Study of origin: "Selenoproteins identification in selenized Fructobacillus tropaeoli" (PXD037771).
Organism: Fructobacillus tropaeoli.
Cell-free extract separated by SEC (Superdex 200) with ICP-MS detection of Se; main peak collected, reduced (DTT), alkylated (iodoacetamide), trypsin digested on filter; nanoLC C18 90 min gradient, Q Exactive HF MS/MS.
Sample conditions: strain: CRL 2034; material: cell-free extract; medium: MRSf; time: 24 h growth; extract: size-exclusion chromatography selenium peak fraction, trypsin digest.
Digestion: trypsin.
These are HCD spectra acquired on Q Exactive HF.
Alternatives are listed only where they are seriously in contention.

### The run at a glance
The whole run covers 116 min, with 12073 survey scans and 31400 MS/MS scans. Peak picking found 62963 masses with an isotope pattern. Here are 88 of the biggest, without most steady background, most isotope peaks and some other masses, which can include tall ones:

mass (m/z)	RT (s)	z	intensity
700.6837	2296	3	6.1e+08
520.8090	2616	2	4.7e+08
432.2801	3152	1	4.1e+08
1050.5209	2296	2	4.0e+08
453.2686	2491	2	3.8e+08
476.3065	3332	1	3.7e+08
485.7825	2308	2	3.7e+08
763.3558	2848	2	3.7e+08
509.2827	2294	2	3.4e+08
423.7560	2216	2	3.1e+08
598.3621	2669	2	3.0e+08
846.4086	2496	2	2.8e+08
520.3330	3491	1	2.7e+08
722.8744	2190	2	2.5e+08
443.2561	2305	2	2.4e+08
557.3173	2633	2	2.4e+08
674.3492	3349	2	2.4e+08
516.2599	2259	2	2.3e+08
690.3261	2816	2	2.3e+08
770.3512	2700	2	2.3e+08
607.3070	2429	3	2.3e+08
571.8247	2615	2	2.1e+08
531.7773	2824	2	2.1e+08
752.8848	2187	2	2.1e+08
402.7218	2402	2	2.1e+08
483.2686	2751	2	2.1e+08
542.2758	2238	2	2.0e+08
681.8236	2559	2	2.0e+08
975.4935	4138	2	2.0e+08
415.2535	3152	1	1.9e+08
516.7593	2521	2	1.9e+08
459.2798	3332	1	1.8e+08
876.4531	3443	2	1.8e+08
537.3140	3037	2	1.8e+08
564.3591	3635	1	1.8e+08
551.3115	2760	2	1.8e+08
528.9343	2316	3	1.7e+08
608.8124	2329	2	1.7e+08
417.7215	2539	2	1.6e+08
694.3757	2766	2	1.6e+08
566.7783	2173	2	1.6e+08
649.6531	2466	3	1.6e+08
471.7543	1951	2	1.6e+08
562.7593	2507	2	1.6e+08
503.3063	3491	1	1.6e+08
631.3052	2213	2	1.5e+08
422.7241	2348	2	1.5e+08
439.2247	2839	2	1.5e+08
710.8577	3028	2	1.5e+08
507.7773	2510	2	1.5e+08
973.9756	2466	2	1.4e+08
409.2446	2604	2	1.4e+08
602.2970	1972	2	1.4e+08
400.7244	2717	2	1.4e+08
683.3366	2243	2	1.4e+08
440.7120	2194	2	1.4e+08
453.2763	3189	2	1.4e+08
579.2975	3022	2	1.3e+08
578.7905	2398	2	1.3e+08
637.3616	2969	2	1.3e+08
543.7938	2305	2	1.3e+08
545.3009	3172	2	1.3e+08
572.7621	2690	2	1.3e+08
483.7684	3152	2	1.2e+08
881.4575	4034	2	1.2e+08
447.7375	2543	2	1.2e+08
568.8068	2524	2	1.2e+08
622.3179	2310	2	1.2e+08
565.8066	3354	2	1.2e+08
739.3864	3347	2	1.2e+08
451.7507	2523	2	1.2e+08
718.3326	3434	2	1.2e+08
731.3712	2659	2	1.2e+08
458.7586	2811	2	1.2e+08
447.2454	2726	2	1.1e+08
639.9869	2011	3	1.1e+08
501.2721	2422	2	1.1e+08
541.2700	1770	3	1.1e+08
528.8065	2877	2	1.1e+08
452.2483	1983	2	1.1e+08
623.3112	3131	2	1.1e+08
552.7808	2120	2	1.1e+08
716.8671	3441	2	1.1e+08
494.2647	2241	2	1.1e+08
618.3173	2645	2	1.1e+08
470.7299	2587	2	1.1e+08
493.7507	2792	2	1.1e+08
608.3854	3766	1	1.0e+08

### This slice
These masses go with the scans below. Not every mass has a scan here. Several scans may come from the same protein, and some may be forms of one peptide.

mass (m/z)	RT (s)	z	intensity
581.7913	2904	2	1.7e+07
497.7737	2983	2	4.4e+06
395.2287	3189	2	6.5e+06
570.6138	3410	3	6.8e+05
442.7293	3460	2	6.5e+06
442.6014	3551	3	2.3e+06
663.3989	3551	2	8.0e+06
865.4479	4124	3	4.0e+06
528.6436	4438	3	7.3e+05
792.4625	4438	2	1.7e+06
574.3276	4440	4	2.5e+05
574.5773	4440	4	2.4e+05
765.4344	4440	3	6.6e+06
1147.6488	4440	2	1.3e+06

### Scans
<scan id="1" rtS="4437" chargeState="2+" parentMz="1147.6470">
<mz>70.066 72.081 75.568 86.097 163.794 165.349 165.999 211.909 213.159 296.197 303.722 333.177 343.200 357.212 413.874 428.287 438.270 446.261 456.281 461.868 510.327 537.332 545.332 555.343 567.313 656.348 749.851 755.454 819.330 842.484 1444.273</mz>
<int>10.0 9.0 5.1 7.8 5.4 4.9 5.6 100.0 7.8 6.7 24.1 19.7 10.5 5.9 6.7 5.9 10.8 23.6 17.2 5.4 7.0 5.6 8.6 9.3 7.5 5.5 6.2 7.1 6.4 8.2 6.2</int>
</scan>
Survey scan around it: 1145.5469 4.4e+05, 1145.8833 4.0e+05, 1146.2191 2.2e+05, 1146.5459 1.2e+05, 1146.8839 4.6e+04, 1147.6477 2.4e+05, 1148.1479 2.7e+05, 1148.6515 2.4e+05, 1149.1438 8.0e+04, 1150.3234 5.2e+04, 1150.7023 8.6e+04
Annotation:
  333.177 y3
  446.261 y4
  545.332 y5
  755.454 y7
  842.484 y8
  213.159 b2
  456.281 b5
  555.343 b6
  296.197 b3-18
  438.270 b5-18
  537.332 b6-18
  428.287 a5
  357.212 internal-LTAA
  70.066 immonium P
  72.081 immonium V
  86.097 immonium L/I
Best hit: VLTAAVELAQEDLVSPIVLGEK [0.90]
Protein: Phosphate acetyltransferase (FTRO_0012470, A0A3F3H7Z1)

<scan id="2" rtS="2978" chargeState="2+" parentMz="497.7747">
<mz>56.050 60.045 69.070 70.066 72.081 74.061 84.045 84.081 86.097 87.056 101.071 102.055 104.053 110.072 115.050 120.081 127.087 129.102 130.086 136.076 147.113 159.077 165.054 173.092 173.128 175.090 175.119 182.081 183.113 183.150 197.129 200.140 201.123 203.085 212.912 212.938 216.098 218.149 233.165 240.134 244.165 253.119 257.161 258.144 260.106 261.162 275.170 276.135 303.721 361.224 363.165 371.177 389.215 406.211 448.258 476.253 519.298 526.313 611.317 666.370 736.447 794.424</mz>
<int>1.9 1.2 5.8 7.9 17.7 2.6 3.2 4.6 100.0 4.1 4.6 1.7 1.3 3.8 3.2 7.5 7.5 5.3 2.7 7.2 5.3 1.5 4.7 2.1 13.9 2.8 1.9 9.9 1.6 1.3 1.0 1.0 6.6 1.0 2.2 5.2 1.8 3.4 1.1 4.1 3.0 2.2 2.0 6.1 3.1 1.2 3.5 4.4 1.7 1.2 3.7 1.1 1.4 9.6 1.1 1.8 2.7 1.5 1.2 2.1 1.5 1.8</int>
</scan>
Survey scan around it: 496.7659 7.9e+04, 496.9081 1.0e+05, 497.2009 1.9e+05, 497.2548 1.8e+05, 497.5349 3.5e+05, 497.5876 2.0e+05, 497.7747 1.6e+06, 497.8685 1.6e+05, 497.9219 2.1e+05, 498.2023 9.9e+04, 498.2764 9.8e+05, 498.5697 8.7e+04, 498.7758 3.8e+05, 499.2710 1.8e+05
Annotation:
  147.113 y1
  275.170 y2
  406.211 y3
  519.298 y4
  666.370 y5
  794.424 y7
  201.123 b2
  258.144 b3
  476.253 b5
  129.102 y1-18
  130.086 y1-17
  257.161 y2-18
  183.113 b2-18
  240.134 b3-18
  173.128 a2
  448.258 a5
  216.098 internal-SGA
  233.165 internal-FI-28
  260.106 internal-MQ
  261.162 internal-FI
  276.135 internal-GAF
  363.165 internal-SGAF
  60.045 immonium S
  84.045 immonium Q-17
  84.081 immonium K-17
  86.097 immonium L/I
  101.071 immonium Q
  104.053 immonium M
  120.081 immonium F
Best hit: ISGAFIMQK [0.99]
Protein: Phosphate acetyltransferase (FTRO_0012470, A0A3F3H7Z1)

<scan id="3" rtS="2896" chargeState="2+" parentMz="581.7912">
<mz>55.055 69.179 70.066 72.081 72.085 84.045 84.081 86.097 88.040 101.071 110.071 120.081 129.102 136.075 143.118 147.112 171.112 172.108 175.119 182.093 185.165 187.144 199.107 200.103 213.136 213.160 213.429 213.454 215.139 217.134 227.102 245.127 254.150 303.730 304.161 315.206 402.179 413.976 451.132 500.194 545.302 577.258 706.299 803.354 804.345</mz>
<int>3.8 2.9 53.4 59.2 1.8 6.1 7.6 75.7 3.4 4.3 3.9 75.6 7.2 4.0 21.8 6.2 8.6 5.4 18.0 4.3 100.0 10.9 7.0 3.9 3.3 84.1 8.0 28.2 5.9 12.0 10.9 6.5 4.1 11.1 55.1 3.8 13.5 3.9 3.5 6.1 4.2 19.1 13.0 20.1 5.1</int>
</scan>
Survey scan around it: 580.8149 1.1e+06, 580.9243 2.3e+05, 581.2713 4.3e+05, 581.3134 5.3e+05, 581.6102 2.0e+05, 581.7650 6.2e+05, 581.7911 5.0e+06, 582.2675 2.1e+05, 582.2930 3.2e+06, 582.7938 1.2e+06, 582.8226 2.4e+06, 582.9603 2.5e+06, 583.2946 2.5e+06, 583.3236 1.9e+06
Annotation:
  175.119 y1
  304.161 y2
  577.258 y5
  706.299 y6
  803.354 y7
  402.179 y7^2+
  213.160 b2
  185.165 a2
  199.107 internal-PE-28
  217.134 internal-FP-28
  227.102 internal-PE
  245.127 internal-FP
  70.066 immonium P
  72.081 immonium V
  84.045 immonium E-18
  86.097 immonium L/I
  88.040 immonium D
  120.081 immonium F
Best hit: LVFPEGTDER [0.99]
Protein: Phosphate acetyltransferase (FTRO_0012470, A0A3F3H7Z1)

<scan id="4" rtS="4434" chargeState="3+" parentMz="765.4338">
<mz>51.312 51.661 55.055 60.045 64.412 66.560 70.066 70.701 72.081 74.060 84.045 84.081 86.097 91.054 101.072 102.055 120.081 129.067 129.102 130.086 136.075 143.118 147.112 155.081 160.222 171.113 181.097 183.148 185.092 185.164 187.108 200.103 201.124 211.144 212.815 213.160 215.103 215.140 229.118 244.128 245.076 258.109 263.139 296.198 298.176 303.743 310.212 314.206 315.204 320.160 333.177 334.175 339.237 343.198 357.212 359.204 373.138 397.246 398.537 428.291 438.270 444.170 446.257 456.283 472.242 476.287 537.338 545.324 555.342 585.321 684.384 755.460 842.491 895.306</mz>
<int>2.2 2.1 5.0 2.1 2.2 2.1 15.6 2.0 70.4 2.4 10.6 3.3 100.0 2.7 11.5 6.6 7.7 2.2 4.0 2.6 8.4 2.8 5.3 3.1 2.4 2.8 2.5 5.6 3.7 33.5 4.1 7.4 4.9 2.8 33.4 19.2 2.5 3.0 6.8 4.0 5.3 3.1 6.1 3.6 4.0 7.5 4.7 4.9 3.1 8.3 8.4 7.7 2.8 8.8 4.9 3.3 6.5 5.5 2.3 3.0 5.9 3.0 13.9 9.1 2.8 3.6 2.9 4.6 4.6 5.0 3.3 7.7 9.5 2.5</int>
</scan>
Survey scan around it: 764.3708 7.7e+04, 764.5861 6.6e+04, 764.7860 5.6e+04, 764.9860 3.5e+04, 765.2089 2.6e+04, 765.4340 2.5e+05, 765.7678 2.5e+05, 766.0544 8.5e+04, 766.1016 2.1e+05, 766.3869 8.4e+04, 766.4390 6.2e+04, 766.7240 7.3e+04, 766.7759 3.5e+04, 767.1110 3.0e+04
The same neutral mass as scan 1, in a different charge state and at about the same time. The peaks in common include that scan's b2, b5, b6, y3, y4, y5, y7 and y8.
Annotation:
  147.112 y1
  74.060 y1^2+
  333.177 y3
  446.257 y4
  545.324 y5
  755.460 y7
  842.491 y8
  213.160 b2
  314.206 b3
  456.283 b5
  555.342 b6
  684.384 b7
  129.102 y1-18
  130.086 y1-17
  296.198 b3-18
  438.270 b5-18
  537.338 b6-18
  185.164 a2
  143.118 internal-AV-28
  171.113 internal-AV
  183.148 internal-PI-28
  185.092 internal-SP
  187.108 internal-VS
  200.103 internal-AQ
  201.124 internal-VE-28
  211.144 internal-PI
  215.140 internal-LT
  229.118 internal-VE
  244.128 internal-TAA
  245.076 internal-ED
  258.109 internal-QE
  298.176 internal-SPI
  310.212 internal-PIV
  343.198 internal-TAAV
  357.212 internal-LTAA
  444.170 internal-AQED
  60.045 immonium S
  70.066 immonium P
  72.081 immonium V
  84.045 immonium E-18
  84.081 immonium K-17
  86.097 immonium L/I
  101.072 immonium Q
  102.055 immonium E
Best hit: VLTAAVELAQEDLVSPIVLGEK [0.99]
Protein: Phosphate acetyltransferase (FTRO_0012470, A0A3F3H7Z1)

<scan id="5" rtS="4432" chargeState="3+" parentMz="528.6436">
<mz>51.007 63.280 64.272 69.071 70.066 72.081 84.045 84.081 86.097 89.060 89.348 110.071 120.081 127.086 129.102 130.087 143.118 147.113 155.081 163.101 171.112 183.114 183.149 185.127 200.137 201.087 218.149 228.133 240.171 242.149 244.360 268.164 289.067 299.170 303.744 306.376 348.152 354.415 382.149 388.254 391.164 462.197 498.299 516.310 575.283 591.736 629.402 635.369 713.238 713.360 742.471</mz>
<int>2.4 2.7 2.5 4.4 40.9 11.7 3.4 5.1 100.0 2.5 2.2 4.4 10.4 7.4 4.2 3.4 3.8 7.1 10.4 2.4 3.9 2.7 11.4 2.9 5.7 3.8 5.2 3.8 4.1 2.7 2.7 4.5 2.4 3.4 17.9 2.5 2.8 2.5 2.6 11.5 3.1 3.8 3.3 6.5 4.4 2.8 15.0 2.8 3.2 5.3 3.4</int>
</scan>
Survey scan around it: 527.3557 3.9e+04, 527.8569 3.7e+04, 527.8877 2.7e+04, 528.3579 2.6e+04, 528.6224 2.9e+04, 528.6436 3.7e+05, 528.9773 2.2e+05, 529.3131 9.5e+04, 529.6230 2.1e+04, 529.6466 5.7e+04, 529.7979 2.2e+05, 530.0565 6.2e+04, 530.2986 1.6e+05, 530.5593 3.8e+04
Annotation:
  147.113 y1
  218.149 y2
  388.254 y4
  516.310 y5
  629.402 y6
  742.471 y7
  171.112 b2
  228.133 b3
  575.283 b6
  129.102 y1-18
  130.087 y1-17
  143.118 a2
  200.137 a3
  127.086 internal-GP-28
  155.081 internal-GP
  185.127 internal-AI
  201.087 internal-EA
  242.149 internal-LQ
  268.164 internal-IGP
  299.170 internal-LQG
  348.152 internal-FEA
  70.066 immonium P
  84.045 immonium E-18
  84.081 immonium K-17
  86.097 immonium L/I
  120.081 immonium F
Best hit: LGGFEAIGPILQGLAK [0.99]
Protein: Phosphate acetyltransferase (FTRO_0012470, A0A3F3H7Z1)

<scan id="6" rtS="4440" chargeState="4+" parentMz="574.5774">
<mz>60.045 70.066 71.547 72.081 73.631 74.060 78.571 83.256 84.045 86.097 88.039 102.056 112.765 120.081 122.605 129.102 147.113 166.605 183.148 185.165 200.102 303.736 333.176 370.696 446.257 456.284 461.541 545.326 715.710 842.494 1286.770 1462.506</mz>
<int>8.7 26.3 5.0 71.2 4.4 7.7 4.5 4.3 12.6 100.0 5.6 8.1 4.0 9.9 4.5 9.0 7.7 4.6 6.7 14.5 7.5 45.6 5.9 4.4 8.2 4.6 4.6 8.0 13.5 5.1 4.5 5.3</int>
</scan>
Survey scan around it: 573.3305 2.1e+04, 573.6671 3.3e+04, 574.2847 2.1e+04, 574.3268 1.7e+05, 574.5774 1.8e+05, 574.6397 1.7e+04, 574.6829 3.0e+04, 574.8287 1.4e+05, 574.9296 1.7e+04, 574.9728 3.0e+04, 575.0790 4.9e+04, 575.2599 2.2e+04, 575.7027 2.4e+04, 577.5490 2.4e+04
Annotation:
  147.113 y1
  74.060 y1^2+
  333.176 y3
  446.257 y4
  545.326 y5
  842.494 y8
  456.284 b5
  129.102 y1-18
  185.165 a2
  200.102 internal-AQ
  60.045 immonium S
  70.066 immonium P
  72.081 immonium V
  84.045 immonium E-18
  86.097 immonium L/I
  88.039 immonium D
  102.056 immonium E
Best hit: VLTAAVELAQEDLVSPIVLGEK with an M+1 precursor [0.90]
Protein: Phosphate acetyltransferase (FTRO_0012470, A0A3F3H7Z1)

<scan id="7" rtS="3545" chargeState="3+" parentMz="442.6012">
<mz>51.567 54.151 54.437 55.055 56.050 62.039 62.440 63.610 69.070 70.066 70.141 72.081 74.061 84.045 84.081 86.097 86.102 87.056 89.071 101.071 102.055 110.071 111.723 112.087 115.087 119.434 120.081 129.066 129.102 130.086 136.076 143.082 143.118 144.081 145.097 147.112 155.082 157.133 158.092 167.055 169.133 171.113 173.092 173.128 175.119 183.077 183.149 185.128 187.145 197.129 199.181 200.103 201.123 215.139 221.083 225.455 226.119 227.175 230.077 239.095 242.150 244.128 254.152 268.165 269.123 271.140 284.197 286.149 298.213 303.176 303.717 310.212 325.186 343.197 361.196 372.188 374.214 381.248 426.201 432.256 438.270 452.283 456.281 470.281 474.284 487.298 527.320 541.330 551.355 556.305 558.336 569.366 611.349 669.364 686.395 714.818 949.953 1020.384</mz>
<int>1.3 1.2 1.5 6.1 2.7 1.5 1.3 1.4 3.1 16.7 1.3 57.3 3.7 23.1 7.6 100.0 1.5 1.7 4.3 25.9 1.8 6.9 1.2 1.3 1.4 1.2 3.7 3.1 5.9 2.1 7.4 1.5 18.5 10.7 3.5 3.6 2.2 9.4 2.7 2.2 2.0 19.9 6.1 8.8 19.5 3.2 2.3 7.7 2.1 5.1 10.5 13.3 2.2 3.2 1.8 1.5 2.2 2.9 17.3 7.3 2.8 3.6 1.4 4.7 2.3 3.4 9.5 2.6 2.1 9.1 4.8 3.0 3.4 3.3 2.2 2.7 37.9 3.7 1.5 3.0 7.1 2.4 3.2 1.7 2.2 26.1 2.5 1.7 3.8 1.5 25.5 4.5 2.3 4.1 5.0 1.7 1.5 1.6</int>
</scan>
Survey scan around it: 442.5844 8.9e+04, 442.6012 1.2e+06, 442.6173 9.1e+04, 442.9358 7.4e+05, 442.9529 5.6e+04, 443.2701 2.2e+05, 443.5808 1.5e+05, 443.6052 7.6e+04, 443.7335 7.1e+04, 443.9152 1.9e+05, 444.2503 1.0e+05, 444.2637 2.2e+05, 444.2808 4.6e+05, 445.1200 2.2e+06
Annotation:
  175.119 y1
  303.176 y2
  374.214 y3
  487.298 y4
  558.336 y5
  686.395 y6
  171.113 b2
  284.197 b3
  569.366 b6
  158.092 y1-17
  286.149 y2-17
  669.364 y6-17
  551.355 b6-18
  143.118 a2
  115.087 internal-AA-28
  143.082 internal-AA
  145.097 internal-TA-28
  155.082 internal-TA-18
  157.133 internal-AI-28
  173.092 internal-TA
  185.128 internal-AI
  187.145 internal-IT-28
  197.129 internal-IT-18
  199.181 internal-II-28
  200.103 internal-AQ
  215.139 internal-IT
  226.119 internal-TAA-18
  227.175 internal-II
  244.128 internal-TAA
  271.140 internal-AAQ
  298.213 internal-AII
  372.188 internal-TAAQ
  72.081 immonium V
  74.061 immonium T
  84.045 immonium Q-17
  86.097 immonium L/I
  101.071 immonium Q
  112.087 immonium R-17
Best hit: VAIITAAQALAQR [0.99]
Protein: Phosphate acetyltransferase (FTRO_0012470, A0A3F3H7Z1)

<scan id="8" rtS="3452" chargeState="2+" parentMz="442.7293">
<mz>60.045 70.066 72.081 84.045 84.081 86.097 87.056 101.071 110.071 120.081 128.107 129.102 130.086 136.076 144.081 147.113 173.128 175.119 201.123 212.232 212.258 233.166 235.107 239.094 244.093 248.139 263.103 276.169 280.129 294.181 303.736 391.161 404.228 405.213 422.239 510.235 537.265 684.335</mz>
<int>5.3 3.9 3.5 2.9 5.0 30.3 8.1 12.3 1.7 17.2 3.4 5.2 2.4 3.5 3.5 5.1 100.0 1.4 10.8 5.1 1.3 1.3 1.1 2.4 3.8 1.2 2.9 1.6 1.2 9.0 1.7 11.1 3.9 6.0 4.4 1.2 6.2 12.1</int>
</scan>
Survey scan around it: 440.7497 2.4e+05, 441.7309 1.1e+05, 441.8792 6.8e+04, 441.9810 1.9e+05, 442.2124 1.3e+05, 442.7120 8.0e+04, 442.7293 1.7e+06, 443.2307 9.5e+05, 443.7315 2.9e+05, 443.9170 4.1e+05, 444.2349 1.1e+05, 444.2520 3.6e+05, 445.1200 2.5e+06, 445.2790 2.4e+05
Annotation:
  147.113 y1
  294.181 y2
  422.239 y3
  537.265 y4
  684.335 y5
  201.123 b2
  129.102 y1-18
  130.086 y1-17
  276.169 y2-18
  404.228 y3-18
  405.213 y3-17
  60.045 a1
  173.128 a2
  235.107 internal-FD-28
  244.093 internal-DQ
  263.103 internal-FD
  391.161 internal-FDQ
  84.045 immonium Q-17
  84.081 immonium K-17
  86.097 immonium L/I
  101.071 immonium Q
  120.081 immonium F
Best hit: SLFDQFK [0.99]
Protein: Phosphate acetyltransferase (FTRO_0012470, A0A3F3H7Z1)

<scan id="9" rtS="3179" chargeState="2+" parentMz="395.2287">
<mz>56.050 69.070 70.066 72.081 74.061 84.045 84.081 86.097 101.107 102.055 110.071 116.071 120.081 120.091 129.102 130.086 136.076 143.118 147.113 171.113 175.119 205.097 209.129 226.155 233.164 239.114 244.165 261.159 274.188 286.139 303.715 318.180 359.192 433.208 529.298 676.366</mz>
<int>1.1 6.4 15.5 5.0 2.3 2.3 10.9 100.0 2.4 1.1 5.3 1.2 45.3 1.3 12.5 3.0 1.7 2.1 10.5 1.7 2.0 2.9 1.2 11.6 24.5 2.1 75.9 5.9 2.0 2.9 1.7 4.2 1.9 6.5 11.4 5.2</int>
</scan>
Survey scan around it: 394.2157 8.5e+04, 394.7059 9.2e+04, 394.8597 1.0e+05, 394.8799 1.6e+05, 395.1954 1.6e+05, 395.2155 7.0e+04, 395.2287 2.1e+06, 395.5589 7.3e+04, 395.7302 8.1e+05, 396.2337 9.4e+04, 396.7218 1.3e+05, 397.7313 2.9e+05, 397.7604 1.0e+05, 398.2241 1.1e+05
Annotation:
  147.113 y1
  244.165 y2
  359.192 y3
  529.298 y5
  676.366 y6
  261.159 b2
  318.180 b3
  129.102 y1-18
  130.086 y1-17
  226.155 y2-18
  233.164 a2
  143.118 internal-GI-28
  171.113 internal-GI
  205.097 internal-FG
  286.139 internal-GID
  433.208 internal-FGID
  70.066 immonium P
  84.081 immonium K-17
  86.097 immonium L/I
  101.107 immonium K
  120.081 immonium F
Best hit: IFGIDPK [0.99]
Protein: Phosphate acetyltransferase (FTRO_0012470, A0A3F3H7Z1)

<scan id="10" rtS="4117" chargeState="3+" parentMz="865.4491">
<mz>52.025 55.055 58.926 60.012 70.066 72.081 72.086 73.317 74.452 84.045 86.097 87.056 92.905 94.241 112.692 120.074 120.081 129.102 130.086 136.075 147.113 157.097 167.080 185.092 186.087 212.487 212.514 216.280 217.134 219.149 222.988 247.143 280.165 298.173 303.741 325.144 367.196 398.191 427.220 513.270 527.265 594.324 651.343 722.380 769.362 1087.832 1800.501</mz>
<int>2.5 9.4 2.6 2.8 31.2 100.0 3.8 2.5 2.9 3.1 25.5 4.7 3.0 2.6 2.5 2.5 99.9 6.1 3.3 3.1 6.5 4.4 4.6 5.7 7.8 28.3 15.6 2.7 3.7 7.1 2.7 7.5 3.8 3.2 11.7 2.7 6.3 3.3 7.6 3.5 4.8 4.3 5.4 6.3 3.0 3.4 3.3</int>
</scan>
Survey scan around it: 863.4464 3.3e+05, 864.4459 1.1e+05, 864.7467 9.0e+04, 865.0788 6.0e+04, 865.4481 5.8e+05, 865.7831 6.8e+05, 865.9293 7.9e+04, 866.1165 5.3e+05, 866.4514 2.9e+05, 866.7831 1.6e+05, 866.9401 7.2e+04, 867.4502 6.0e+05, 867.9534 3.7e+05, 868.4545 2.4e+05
Annotation:
  147.113 y1
  367.196 y3
  594.324 y5
  651.343 y6
  722.380 y7
  513.270 b6
  129.102 y1-18
  130.086 y1-17
  157.097 internal-PS-28
  167.080 internal-PS-18
  185.092 internal-PS
  186.087 internal-GQ
  219.149 internal-VF-28
  247.143 internal-VF
  280.165 internal-PSL-18
  298.173 internal-PSL
  427.220 internal-PSLE
  70.066 immonium P
  72.081 immonium V
  84.045 immonium E-18
  86.097 immonium L/I
  87.056 immonium N
  120.081 immonium F
  136.075 immonium Y
Best hit: APGSTVAGQANVFVFPSLEAGNIGYK [0.60]
Protein: Phosphate acetyltransferase (FTRO_0012470, A0A3F3H7Z1), if the peptide is right

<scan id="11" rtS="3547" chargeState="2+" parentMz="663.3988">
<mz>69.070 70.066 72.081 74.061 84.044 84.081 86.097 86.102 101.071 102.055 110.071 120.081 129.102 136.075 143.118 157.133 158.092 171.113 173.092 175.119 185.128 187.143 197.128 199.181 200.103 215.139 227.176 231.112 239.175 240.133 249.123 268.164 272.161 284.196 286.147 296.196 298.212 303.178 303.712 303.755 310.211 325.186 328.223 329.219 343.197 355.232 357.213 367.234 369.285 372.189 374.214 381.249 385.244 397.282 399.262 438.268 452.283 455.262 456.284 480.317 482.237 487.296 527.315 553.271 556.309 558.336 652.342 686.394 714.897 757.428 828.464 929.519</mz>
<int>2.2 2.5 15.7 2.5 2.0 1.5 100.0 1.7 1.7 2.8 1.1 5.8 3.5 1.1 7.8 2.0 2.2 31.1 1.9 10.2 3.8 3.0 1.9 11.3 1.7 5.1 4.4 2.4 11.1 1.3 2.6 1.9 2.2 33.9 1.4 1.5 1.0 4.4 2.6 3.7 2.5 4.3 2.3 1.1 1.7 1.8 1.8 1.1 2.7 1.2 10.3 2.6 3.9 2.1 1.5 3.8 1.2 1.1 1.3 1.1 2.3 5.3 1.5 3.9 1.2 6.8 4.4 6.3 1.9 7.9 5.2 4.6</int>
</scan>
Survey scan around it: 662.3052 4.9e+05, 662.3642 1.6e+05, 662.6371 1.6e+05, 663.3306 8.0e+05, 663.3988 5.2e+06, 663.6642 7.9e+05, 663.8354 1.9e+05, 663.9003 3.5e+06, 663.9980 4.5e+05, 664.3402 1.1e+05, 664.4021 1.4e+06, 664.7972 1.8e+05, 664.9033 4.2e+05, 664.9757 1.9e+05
Same neutral mass as scan 7, in a different charge state and at about the same time. Shared peaks include scan 7's b2, b3, y1, y2, y3, y4, y5 and y6.
Annotation:
  175.119 y1
  303.178 y2
  374.214 y3
  487.296 y4
  558.336 y5
  686.394 y6
  757.428 y7
  828.464 y8
  929.519 y9
  171.113 b2
  284.196 b3
  397.282 b4
  158.092 y1-17
  286.147 y2-17
  480.317 b5-18
  143.118 a2
  369.285 a4
  157.133 internal-AI-28
  173.092 internal-TA
  185.128 internal-AI
  187.143 internal-IT-28
  197.128 internal-IT-18
  199.181 internal-II-28
  200.103 internal-AQ
  215.139 internal-IT
  227.176 internal-II
  298.212 internal-AII
  310.211 internal-IIT-18
  328.223 internal-IIT
  357.213 internal-ITAA
  372.189 internal-TAAQ
  399.262 internal-AIIT
  72.081 immonium V
  74.061 immonium T
  84.044 immonium Q-17
  86.097 immonium L/I
  101.071 immonium Q
Best hit: VAIITAAQALAQR [0.99]
Protein: Phosphate acetyltransferase (FTRO_0012470, A0A3F3H7Z1)

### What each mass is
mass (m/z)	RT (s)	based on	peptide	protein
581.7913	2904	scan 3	LVFPEGTDER	Phosphate acetyltransferase (A0A3F3H7Z1)
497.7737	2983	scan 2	ISGAFIMQK	Phosphate acetyltransferase (A0A3F3H7Z1)
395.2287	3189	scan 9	IFGIDPK	Phosphate acetyltransferase (A0A3F3H7Z1)
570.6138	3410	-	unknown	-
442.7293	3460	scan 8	SLFDQFK	Phosphate acetyltransferase (A0A3F3H7Z1)
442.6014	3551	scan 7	VAIITAAQALAQR	Phosphate acetyltransferase (A0A3F3H7Z1)
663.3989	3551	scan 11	VAIITAAQALAQR	Phosphate acetyltransferase (A0A3F3H7Z1)
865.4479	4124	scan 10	APGSTVAGQANVFVFPSLEAGNIGYK (uncertain)	Phosphate acetyltransferase (A0A3F3H7Z1), if the peptide is right
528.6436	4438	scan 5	LGGFEAIGPILQGLAK	Phosphate acetyltransferase (A0A3F3H7Z1)
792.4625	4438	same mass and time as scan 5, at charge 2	LGGFEAIGPILQGLAK	Phosphate acetyltransferase (A0A3F3H7Z1)
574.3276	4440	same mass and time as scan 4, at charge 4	VLTAAVELAQEDLVSPIVLGEK	Phosphate acetyltransferase (A0A3F3H7Z1)
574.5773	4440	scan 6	VLTAAVELAQEDLVSPIVLGEK with an M+1 precursor	Phosphate acetyltransferase (A0A3F3H7Z1)
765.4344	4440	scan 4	VLTAAVELAQEDLVSPIVLGEK	Phosphate acetyltransferase (A0A3F3H7Z1)
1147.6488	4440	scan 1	VLTAAVELAQEDLVSPIVLGEK	Phosphate acetyltransferase (A0A3F3H7Z1)

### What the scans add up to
- Scans 1, 2, 3, 4, 5, 6, 7, 8, 9 and 11: 7 peptides of Phosphate acetyltransferase (FTRO_0012470, A0A3F3H7Z1). These scans cover residues 2-8, 18-49, 150-158, 192-198, 285-300 and 317-329 of its 329 residues. Scan 10 may belong here too.